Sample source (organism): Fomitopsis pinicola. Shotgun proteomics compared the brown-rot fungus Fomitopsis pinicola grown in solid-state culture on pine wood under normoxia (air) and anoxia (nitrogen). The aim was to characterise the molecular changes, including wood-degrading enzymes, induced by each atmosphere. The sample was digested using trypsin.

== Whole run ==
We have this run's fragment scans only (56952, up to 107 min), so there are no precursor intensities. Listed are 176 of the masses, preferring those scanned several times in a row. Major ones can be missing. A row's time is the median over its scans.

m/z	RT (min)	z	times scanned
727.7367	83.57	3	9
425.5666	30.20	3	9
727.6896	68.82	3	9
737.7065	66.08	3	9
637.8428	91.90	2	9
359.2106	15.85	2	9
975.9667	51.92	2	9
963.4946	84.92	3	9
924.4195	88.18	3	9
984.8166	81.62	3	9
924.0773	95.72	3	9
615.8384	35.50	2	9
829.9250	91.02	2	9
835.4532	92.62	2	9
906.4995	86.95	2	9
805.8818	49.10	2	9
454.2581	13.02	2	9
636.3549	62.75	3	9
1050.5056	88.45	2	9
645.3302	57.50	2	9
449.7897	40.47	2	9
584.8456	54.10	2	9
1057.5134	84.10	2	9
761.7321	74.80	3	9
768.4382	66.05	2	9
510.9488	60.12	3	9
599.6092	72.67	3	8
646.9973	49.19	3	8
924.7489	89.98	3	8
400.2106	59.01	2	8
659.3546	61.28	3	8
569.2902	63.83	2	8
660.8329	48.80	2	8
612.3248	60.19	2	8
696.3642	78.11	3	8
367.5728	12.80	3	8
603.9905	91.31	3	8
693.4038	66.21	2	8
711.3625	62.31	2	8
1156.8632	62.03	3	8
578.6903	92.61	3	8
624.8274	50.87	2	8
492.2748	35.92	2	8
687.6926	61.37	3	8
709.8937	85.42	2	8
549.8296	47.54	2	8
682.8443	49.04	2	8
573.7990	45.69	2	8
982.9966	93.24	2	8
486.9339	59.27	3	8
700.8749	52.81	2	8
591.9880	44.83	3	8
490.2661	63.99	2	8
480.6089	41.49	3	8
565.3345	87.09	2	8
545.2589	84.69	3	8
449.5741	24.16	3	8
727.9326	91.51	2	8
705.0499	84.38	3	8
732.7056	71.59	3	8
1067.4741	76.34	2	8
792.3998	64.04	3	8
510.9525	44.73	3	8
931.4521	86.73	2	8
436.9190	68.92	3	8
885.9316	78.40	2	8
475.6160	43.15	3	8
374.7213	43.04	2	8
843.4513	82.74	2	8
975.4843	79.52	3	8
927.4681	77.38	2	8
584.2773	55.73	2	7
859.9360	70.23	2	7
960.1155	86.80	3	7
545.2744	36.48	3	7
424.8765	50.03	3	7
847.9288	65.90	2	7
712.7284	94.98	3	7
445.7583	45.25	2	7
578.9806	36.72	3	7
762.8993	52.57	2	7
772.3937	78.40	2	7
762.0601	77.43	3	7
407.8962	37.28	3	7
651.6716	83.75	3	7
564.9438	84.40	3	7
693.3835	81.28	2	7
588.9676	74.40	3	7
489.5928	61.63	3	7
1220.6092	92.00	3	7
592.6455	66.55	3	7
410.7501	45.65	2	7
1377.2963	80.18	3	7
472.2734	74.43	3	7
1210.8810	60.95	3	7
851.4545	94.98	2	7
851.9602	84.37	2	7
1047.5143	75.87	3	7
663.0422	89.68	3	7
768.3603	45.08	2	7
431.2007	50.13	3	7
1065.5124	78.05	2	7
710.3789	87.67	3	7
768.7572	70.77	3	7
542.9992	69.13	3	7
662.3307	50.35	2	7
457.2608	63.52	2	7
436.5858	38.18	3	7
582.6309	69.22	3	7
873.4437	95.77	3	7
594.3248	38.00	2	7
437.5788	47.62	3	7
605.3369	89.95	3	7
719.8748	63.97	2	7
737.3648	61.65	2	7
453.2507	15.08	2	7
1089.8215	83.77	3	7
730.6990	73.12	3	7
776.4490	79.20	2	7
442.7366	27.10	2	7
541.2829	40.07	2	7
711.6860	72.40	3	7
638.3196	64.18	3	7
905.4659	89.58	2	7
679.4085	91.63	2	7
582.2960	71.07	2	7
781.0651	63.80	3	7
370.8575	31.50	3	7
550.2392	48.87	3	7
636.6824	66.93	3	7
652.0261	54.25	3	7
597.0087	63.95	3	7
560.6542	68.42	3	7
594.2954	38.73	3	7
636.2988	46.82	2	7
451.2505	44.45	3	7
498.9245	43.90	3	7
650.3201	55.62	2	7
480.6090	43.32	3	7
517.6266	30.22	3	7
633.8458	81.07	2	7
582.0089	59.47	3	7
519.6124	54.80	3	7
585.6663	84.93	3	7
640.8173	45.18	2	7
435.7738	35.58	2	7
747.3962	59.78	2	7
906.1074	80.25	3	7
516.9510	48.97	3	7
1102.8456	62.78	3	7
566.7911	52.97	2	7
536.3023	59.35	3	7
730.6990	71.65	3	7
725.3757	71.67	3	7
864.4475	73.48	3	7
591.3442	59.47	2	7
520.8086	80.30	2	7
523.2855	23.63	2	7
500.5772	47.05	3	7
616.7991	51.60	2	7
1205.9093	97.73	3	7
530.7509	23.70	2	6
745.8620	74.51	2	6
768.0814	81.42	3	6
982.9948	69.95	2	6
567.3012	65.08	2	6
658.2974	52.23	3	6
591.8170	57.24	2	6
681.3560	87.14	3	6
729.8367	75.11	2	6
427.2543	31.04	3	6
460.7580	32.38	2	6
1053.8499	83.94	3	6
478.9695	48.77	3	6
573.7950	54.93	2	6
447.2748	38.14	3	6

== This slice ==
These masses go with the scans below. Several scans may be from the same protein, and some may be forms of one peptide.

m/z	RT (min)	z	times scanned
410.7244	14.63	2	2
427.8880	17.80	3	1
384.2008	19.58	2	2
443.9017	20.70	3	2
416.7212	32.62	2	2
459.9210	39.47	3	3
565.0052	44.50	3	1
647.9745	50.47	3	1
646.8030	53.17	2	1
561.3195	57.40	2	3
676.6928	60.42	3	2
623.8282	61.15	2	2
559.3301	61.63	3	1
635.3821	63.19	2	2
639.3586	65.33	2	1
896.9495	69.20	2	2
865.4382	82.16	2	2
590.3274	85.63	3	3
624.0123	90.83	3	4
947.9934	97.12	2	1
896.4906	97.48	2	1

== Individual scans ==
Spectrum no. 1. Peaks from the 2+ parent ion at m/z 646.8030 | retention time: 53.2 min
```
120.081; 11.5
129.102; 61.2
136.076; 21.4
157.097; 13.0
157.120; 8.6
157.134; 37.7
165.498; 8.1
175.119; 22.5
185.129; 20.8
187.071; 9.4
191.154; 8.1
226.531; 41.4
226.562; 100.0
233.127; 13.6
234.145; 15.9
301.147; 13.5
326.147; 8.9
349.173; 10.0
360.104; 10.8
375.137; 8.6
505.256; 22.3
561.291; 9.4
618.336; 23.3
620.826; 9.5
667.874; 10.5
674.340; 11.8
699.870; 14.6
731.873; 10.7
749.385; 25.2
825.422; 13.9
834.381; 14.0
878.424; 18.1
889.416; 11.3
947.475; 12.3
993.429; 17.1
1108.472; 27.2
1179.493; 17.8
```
Annotation:
- y1, 175.119
- y4, 505.256
- y5, 618.336
- y6, 749.385
- y7, 878.424
- y8, 993.429
- y9, 1108.472
- y10, 1179.493
- b2, 185.129
- a2, 157.134
- int DDE, 360.104
Rank 1: LADDEMIAQMR (firm, 99%)

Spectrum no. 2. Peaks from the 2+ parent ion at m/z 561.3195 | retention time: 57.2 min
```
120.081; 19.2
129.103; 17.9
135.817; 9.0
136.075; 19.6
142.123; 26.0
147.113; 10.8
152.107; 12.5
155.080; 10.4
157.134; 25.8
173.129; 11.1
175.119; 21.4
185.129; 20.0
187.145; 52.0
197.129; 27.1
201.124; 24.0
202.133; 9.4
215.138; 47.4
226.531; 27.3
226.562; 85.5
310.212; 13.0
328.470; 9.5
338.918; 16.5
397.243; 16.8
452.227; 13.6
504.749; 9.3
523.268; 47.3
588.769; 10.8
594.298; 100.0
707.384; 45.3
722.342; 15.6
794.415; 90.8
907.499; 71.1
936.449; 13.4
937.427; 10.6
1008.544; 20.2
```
Annotation:
- y1, 175.119
- y3, 452.227
- y4, 523.268
- y5, 594.298
- y6, 707.384
- y7, 794.415
- y8, 907.499
- y9, 1008.544
- b2, 215.138
- b2-H2O, 197.129
- b3-H2O, 310.212
- b4-H2O, 397.243
- a2, 187.145
- int IA-CO, 157.134
- int LS-CO, 173.129
- int IA, 185.129
- int LS, 201.124
- imm(Y), 136.075
Rank 1: LTLSIAAYNR (firm, 99%)

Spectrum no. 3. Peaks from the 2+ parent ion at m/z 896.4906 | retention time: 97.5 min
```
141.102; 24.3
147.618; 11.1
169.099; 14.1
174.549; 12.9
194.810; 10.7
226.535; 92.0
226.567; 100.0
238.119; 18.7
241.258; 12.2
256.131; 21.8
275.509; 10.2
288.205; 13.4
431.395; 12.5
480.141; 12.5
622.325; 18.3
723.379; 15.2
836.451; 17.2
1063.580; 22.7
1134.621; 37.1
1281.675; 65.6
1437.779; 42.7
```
Annotation:
- y6, 622.325
- y7, 723.379
- y8, 836.451
- y10, 1063.580
- y11, 1134.621
- y12, 1281.675
- y14, 1437.779
- b3, 256.131
- b3-H2O, 238.119
Rank 1: GPTVGVFANILTFSGGVR (good, 90%)

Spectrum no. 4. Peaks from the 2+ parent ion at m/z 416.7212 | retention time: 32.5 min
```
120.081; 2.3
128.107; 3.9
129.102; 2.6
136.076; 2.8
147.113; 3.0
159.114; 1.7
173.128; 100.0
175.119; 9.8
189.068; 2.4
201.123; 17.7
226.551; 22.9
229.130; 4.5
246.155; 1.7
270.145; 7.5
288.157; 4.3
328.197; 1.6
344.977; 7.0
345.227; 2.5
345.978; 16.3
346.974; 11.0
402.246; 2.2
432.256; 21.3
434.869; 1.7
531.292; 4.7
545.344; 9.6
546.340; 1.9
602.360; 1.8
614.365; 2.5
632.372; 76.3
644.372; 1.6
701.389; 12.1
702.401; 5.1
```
Annotation:
- y1, 175.119
- y3, 402.246
- y4, 531.292
- y5, 644.372
- y6, 701.389
- b2, 189.068
Rank 1: MGIENLR (good, 90%)
Apparently also in the isolation window: SISISVAR/2 at m/z 416.75, with b2 201.123, y2 246.155, b3 288.157, y3 345.227, y4 432.256, y5 545.344, y6 632.372

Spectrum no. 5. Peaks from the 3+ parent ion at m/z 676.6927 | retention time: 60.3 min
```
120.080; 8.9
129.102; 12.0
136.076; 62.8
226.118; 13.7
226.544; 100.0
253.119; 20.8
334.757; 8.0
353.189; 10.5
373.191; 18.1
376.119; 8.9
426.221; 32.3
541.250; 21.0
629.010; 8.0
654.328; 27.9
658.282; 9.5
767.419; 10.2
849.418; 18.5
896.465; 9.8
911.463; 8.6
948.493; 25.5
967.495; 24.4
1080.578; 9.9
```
Annotation:
- y3, 426.221
- y4, 541.250
- y5, 654.328
- y6, 767.419
- y7, 896.465
- y8, 967.495
- y9, 1080.578
- b9, 849.418
- b10, 948.493
Rank 1: SGPQTGHIAVIAEIIDHNR (good, 90%)

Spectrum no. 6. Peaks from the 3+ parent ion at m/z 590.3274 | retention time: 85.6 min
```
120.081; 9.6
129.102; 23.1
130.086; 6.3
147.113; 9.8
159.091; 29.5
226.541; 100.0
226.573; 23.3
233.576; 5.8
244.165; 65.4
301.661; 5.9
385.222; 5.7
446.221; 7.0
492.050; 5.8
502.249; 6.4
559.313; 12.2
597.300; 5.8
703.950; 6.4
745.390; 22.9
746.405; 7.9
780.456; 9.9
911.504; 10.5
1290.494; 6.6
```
Annotation:
- y1, 147.113
- y2, 244.165
- y4, 446.221
- y5, 559.313
- y6, 745.390
- b8, 780.456
- b9, 911.504
- y1-H2O, 129.102
- y1-NH3, 130.086
- imm(W), 159.091
Rank 1: IKGPLGVDMLWLSDPK (good, 90%)

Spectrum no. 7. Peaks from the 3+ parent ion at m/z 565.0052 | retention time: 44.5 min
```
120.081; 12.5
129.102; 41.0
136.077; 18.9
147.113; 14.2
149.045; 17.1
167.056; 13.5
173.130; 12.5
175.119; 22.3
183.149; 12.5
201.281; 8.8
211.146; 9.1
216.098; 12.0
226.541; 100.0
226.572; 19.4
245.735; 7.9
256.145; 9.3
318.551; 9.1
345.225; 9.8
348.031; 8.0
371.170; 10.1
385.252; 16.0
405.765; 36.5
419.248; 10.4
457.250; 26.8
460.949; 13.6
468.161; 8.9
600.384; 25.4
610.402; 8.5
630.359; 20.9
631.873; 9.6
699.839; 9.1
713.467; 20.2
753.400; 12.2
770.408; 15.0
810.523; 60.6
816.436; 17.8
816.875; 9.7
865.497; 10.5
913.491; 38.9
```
Annotation:
- y1, 175.119
- y3, 385.252
- y5, 600.384
- y6, 713.467
- y7, 810.523
- y7 2+, 405.765
- y12 3+, 460.949
- b7, 770.408
Rank 1: QALKDDVLPLSKPLR (good, 90%)

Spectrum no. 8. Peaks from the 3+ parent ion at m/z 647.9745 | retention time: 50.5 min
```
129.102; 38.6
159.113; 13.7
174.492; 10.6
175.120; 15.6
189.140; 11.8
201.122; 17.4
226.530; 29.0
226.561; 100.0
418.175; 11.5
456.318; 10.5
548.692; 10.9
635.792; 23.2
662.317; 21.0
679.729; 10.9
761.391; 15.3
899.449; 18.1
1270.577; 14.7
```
Annotation:
- y1, 175.120
- y5, 662.317
- y6, 761.391
- y11, 1270.577
- y11 2+, 635.792
Rank 1: EKDIWGEDAHVFNPER (good, 90%)

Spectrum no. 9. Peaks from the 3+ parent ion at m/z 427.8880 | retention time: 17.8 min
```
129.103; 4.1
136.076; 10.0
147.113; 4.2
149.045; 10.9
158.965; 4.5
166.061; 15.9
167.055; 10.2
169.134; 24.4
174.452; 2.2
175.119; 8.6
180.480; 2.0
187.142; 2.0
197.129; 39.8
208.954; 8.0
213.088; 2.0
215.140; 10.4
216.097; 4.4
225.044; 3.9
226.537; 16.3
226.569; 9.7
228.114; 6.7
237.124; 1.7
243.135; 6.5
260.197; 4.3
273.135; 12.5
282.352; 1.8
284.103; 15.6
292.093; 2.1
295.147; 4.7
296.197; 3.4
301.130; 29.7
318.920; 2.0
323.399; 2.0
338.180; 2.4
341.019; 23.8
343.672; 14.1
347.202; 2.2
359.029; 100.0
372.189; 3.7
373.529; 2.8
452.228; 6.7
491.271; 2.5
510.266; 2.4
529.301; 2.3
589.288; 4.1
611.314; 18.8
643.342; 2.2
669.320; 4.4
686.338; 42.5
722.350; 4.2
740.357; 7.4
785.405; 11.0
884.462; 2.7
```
Annotation:
- y1, 175.119
- y2, 338.180
- y3, 452.228
- y4, 589.288
- y4 2+, 295.147
- y5, 686.338
- y5 2+, 343.672
- y6, 785.405
- y7, 884.462
- y8 2+, 491.271
- b2, 301.130
- y5-NH3, 669.320
- a2, 273.135
- int PVV, 296.197
- imm(Y), 136.076
Rank 1: YHPVVPHNYR (firm, 99%)

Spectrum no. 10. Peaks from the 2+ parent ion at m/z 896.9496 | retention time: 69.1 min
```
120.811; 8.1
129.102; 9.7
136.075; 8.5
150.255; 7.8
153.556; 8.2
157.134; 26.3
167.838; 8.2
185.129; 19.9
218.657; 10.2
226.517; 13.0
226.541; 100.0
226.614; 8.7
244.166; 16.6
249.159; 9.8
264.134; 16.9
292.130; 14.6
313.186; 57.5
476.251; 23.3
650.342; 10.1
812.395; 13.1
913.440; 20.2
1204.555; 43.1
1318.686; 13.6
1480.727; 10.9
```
Annotation:
- y2, 244.166
- y7, 812.395
- y8, 913.440
- y10, 1204.555
- b2, 185.129
- b3, 313.186
- b4, 476.251
- y1-H2O, 129.102
- a2, 157.134
- int QY-CO, 264.134
- int QY, 292.130
- imm(Y), 136.075
Rank 1: ALQYIYQTSGYNFPK (firm, 99%)

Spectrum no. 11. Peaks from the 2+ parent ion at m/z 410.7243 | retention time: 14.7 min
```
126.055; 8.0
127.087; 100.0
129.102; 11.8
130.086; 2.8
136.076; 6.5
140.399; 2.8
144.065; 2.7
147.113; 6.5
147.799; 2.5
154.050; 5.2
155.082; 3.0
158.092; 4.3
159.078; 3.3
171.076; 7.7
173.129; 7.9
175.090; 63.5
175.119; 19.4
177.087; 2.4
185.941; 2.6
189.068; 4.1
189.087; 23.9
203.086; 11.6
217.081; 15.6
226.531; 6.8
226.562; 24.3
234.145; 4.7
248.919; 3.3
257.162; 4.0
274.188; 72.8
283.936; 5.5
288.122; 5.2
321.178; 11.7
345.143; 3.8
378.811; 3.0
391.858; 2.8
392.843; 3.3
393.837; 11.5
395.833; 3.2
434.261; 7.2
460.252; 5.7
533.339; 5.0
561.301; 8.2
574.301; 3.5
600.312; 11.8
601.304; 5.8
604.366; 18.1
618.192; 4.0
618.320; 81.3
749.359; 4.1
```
Annotation:
- y1, 147.113
- y2, 234.145
- y3, 321.178
- y4, 434.261
- y6, 604.366
- b2, 217.081
- b3, 288.122
- y1-H2O, 129.102
- y1-NH3, 130.086
- a2, 189.087
Rank 1: SEAVLSSK (firm, 99%)
Apparently also in the isolation window: AMGTADVR/2 at m/z 410.70, with y1 175.119, b2 203.086, y2 274.188, y4 460.252, y5 561.301, y6 618.320, y7 749.359

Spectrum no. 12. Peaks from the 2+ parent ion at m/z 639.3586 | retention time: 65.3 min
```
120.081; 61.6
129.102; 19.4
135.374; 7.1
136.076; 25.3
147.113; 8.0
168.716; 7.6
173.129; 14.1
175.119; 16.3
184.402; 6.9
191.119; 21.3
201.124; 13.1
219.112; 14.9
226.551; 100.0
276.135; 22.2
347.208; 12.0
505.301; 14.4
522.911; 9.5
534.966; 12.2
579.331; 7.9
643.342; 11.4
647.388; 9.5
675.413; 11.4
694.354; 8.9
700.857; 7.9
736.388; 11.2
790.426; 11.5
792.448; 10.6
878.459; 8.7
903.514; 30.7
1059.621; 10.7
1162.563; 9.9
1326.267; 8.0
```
Annotation:
- y1, 147.113
- y5, 505.301
- y7, 675.413
- y8, 790.426
- y9, 903.514
- y11, 1059.621
- b2, 219.112
- b3, 276.135
- y1-H2O, 129.102
- a2, 191.119
- imm(F), 120.081
Rank 1: FAGVIDVASGTIK (firm, 99%)

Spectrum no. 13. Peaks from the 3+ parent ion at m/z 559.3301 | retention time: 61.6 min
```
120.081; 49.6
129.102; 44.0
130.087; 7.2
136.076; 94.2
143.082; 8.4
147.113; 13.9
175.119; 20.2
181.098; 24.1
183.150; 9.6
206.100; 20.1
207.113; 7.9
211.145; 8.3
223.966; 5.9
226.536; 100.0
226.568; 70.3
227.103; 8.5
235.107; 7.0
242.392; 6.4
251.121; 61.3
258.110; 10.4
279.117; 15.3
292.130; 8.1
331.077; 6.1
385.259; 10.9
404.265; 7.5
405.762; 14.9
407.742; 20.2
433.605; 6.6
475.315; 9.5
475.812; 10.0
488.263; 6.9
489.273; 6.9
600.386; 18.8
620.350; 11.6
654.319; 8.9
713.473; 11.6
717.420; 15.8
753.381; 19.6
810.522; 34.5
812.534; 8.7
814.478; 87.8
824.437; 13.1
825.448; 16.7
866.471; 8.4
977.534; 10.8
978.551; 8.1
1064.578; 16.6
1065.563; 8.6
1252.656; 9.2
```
Relative to scan 7, the neutral mass is about 17.03 Da lighter. Shared peaks include scan 7's y1, y3, y5, y6, y7 and y7 2+. Shifted by that mass: scan 7's b7 to 753.381.
Annotation:
- y1, 175.119
- y3, 385.259
- y5, 600.386
- y6, 713.473
- y7, 810.522
- y7 2+, 405.762
- b6, 654.319
- b7, 753.381
- b8, 866.471
Rank 1: [Gln->pyro-Glu]-QALKDDVLPLSKPLR (good, 90%)
Apparently also in the isolation window: MFFSTSYPAELTKR/3 at m/z 559.95, with b2 279.117, y3 404.265, y7 814.478, y9 1064.578, y11 1252.656

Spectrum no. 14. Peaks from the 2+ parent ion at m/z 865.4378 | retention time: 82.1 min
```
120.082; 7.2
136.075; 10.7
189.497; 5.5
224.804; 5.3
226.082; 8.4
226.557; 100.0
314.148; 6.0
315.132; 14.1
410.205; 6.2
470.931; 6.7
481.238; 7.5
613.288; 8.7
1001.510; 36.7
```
Annotation:
- y9, 1001.510
- b3, 315.132
- b2-H2O, 226.082
- b4-H2O, 410.205
- b5-H2O, 481.238
Rank 1: ENALAMVPTLDGELEK (tentative, 60%)

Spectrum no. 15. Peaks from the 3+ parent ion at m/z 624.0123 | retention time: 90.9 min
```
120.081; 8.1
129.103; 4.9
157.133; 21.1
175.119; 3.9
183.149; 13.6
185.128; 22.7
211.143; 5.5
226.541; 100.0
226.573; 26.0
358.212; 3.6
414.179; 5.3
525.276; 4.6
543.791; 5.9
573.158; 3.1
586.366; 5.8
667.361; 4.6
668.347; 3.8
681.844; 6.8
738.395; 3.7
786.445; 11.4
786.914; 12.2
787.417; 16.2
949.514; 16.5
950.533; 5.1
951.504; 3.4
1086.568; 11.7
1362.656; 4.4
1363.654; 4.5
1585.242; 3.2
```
Annotation:
- y1, 175.119
- y5, 586.366
- y6 2+, 358.212
- y7, 786.445
- y8, 949.514
- y9, 1086.568
- y9 2+, 543.791
- y11 2+, 681.844
- y12 2+, 738.395
- y13 2+, 786.914
- b2, 185.128
- a2, 157.133
- int LP-CO, 183.149
- int LP, 211.143
- int FEH, 414.179
- imm(F), 120.081
- y13 2+ iso1, 787.417
Rank 1: ALLPIFEHYAEQVALR (firm, 99%)

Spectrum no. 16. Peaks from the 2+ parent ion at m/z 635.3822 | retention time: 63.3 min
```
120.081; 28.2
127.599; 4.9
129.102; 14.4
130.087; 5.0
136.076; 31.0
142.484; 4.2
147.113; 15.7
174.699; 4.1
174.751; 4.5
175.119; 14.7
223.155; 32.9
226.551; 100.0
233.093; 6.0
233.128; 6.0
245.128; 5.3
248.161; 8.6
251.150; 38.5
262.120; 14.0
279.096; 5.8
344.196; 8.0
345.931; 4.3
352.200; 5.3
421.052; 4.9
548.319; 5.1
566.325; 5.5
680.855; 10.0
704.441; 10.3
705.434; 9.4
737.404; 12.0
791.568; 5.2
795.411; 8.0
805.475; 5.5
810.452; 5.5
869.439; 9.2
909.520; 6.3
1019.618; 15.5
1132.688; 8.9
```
Annotation:
- y1, 147.113
- y2, 248.161
- y6, 704.441
- y7, 805.475
- y9, 1019.618
- y10, 1132.688
- b2, 251.150
- b3, 352.200
- b5, 566.325
- b7, 810.452
- b8, 909.520
- y1-H2O, 129.102
- y1-NH3, 130.087
- b5-H2O, 548.319
- a2, 223.155
- int PF, 245.128
- int PFV, 344.196
- imm(F), 120.081
Rank 1: HLTLTPFVLTK (firm, 99%)

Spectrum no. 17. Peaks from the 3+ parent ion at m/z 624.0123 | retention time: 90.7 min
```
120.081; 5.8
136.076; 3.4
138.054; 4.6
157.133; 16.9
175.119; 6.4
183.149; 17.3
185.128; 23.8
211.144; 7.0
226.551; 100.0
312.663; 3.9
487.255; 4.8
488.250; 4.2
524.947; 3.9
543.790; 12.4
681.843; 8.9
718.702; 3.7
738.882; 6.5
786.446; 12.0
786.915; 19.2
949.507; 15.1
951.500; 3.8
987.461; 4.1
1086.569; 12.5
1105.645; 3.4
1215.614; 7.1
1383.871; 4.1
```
Same precursor as scan 15 and at about the same time. Recurring here: scan 15's b2, y1, y7, y8, y9, y9 2+, y11 2+ and y13 2+.
Annotation:
- y1, 175.119
- y7, 786.446
- y8, 949.507
- y9, 1086.569
- y9 2+, 543.790
- y10, 1215.614
- y11 2+, 681.843
- y13 2+, 786.915
- y13 3+, 524.947
- b2, 185.128
- a2, 157.133
- int LP-CO, 183.149
- int LP, 211.144
- int PIFE, 487.255
- imm(F), 120.081
- imm(Y), 136.076
Rank 1: ALLPIFEHYAEQVALR (firm, 99%)

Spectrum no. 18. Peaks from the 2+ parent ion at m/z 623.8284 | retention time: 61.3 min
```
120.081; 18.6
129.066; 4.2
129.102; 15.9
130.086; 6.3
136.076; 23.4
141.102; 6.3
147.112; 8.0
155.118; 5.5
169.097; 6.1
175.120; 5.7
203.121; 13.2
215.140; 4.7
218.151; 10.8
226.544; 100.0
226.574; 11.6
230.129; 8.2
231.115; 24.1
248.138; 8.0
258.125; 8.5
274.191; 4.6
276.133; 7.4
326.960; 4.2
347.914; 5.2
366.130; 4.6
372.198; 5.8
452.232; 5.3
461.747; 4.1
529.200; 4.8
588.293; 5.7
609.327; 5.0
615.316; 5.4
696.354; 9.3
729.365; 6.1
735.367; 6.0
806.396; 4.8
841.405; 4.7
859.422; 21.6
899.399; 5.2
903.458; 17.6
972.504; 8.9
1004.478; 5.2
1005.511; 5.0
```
Annotation:
- y1, 147.112
- y2, 218.151
- y6, 588.293
- y7, 735.367
- y8, 806.396
- y9, 903.458
- y9 2+, 452.232
- b2, 231.115
- y1-H2O, 129.102
- y1-NH3, 130.086
- a2, 203.121
- prec-NH3 2+, 615.316
- imm(F), 120.081
Rank 1: VMLPAFGSPEAK (firm, 99%)
Apparently also in the isolation window: QFIYSYDLAK/2 at m/z 624.32, with b2 276.133, y5 609.327, y6 696.354, y7 859.422, y8 972.504

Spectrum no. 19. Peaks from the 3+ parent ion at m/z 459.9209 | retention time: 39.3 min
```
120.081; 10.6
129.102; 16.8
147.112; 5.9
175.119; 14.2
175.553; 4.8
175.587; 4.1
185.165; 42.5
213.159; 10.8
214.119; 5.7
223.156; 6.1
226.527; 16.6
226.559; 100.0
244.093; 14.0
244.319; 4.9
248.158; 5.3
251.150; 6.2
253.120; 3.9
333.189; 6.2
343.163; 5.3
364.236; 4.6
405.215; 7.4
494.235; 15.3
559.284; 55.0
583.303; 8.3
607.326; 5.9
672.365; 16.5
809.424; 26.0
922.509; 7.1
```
Annotation:
- y1, 175.119
- y3, 333.189
- y5, 559.284
- y6, 672.365
- y7, 809.424
- y7 2+, 405.215
- y8, 922.509
- y10 2+, 583.303
- b2, 213.159
- a2, 185.165
- int VN, 214.119
- int IH-CO, 223.156
- int NE, 244.093
- int IH, 251.150
- int VNE, 343.163
- int IHI, 364.236
- int NEIH, 494.235
Rank 1: LVNEIHIPEGTR (firm, 99%)

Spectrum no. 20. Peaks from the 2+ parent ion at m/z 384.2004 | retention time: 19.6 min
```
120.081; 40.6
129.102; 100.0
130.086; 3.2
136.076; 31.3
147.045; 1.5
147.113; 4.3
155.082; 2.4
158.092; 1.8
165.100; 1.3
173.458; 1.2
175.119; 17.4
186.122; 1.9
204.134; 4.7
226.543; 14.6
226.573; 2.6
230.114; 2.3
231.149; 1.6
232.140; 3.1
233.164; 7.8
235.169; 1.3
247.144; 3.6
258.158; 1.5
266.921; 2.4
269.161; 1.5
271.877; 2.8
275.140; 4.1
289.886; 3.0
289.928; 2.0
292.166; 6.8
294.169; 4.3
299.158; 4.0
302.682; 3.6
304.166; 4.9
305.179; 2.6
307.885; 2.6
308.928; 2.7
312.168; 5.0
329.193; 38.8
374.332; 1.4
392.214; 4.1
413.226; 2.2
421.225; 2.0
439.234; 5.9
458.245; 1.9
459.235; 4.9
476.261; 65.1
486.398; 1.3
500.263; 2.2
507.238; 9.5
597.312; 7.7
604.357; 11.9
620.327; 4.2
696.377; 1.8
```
Annotation:
- y1, 147.113
- y2, 204.134
- y3, 305.179
- y4, 392.214
- y5, 507.238
- y6, 620.327
- y1-H2O, 129.102
- y1-NH3, 130.086
- y2-H2O, 186.122
- a2, 233.164
- imm(F), 120.081
Rank 1: FLDSTGK (good, 90%)

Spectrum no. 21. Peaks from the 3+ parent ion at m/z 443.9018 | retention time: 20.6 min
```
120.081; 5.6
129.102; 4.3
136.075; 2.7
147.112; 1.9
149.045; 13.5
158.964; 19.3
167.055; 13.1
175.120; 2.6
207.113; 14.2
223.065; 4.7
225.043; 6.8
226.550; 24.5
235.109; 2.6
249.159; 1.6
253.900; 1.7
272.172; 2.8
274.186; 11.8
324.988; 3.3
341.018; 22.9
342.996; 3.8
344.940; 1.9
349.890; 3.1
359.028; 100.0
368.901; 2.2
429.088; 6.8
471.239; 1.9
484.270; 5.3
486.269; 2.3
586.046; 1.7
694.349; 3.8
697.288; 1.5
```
Annotation:
- y1, 175.120
- y2, 274.186
- y4, 486.269
- y9 2+, 484.270
- b2, 235.109
- b10 2+, 471.239
- a2, 207.113
- imm(F), 120.081
Rank 1: SFGAPGQAKPDVR (firm, 98%)

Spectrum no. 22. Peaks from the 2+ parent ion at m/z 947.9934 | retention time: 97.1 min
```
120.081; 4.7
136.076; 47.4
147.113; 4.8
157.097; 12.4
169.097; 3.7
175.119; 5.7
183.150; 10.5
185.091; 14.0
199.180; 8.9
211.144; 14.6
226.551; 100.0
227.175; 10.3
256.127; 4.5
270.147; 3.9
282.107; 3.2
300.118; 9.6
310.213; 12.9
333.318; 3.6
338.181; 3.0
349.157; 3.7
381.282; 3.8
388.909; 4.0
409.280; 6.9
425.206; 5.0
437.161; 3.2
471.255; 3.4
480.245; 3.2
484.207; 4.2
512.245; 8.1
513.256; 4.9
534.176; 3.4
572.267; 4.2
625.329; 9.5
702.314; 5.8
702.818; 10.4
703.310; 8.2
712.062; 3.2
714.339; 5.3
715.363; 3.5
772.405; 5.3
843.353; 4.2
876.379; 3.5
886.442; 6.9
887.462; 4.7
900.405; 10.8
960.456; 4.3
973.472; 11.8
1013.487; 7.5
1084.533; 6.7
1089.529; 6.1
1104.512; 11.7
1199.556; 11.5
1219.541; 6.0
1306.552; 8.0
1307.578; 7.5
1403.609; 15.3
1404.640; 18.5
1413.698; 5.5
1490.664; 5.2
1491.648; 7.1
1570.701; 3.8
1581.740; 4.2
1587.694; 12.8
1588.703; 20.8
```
Annotation:
- y1, 147.113
- y3, 425.206
- y4, 572.267
- y6, 714.339
- y8, 900.405
- y9, 1013.487
- y10, 1084.533
- y11, 1199.556
- y13, 1413.698
- b2, 227.175
- a2, 199.180
- int SPA, 256.127
- int PAT, 270.147
- imm(F), 120.081
- imm(Y), 136.076
Rank 1: LISPATLDAIGEAAFDYK (firm, 99%)

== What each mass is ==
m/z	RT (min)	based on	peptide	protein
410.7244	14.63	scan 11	SEAVLSSK	Cytochrome P450 (S8EC42)
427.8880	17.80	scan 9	YHPVVPHNYR	Cytochrome P450 (S8EC42)
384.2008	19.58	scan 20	FLDSTGK	Cytochrome P450 (S8EC42)
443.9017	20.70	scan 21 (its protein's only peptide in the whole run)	SFGAPGQAKPDVR	Major facilitator superfamily (MFS) profile domain-containing protein (S8EXW6) (rests on one peptide)
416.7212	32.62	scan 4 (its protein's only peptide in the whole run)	MGIENLR	phenylalanine--tRNA ligase (A0A165S7B1) (rests on one peptide)
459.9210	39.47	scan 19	LVNEIHIPEGTR	Cytochrome P450 (S8EC42)
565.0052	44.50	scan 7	QALKDDVLPLSKPLR	Cytochrome P450 (S8EC42)
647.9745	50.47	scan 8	EKDIWGEDAHVFNPER	Cytochrome P450 (S8EC42)
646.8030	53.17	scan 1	LADDEMIAQMR	Cytochrome P450 (S8EC42)
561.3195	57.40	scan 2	LTLSIAAYNR	Cytochrome P450 (S8EC42)
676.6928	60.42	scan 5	SGPQTGHIAVIAEIIDHNR	Uncharacterized protein (S8G6N1)
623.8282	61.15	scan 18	VMLPAFGSPEAK	Cytochrome P450 (S8EC42)
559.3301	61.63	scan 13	[Gln->pyro-Glu]-QALKDDVLPLSKPLR	Cytochrome P450 (S8EC42)
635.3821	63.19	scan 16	HLTLTPFVLTK	Uncharacterized protein (S8G6N1)
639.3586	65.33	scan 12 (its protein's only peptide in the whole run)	FAGVIDVASGTIK	Homoserine dehydrogenase (A0A165QA06) (rests on one peptide)
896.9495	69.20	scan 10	ALQYIYQTSGYNFPK	Cytochrome P450 (S8EC42)
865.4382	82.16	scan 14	ENALAMVPTLDGELEK (uncertain)	Cytochrome P450 (S8EC42), if the peptide is right
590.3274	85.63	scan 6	IKGPLGVDMLWLSDPK	Cytochrome P450 (S8EC42)
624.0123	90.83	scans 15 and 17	ALLPIFEHYAEQVALR	Cytochrome P450 (S8EC42)
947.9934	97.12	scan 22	LISPATLDAIGEAAFDYK	Cytochrome P450 (S8EC42)
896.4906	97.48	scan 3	GPTVGVFANILTFSGGVR	Cytochrome P450 (S8EC42)

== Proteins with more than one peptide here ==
- Scans 1, 2, 3, 6, 7, 8, 9, 10, 11, 13, 15, 17, 18, 19, 20 and 22: 14 peptides of Cytochrome P450 (FOMPIDRAFT_1160380, S8EC42, Fomitopsis schrenkii). These scans cover residues 69-99, 129-156, 176-193, 272-279, 301-311, 382-406, 412-456 and 458-475 of its 542 residues. Scan 14 may belong here too.
- Scans 5 and 16: 2 peptides of Uncharacterized protein (FOMPIDRAFT_1139037, S8G6N1, Fomitopsis schrenkii). These scans cover residues 22-40 and 59-69 of its 138 residues.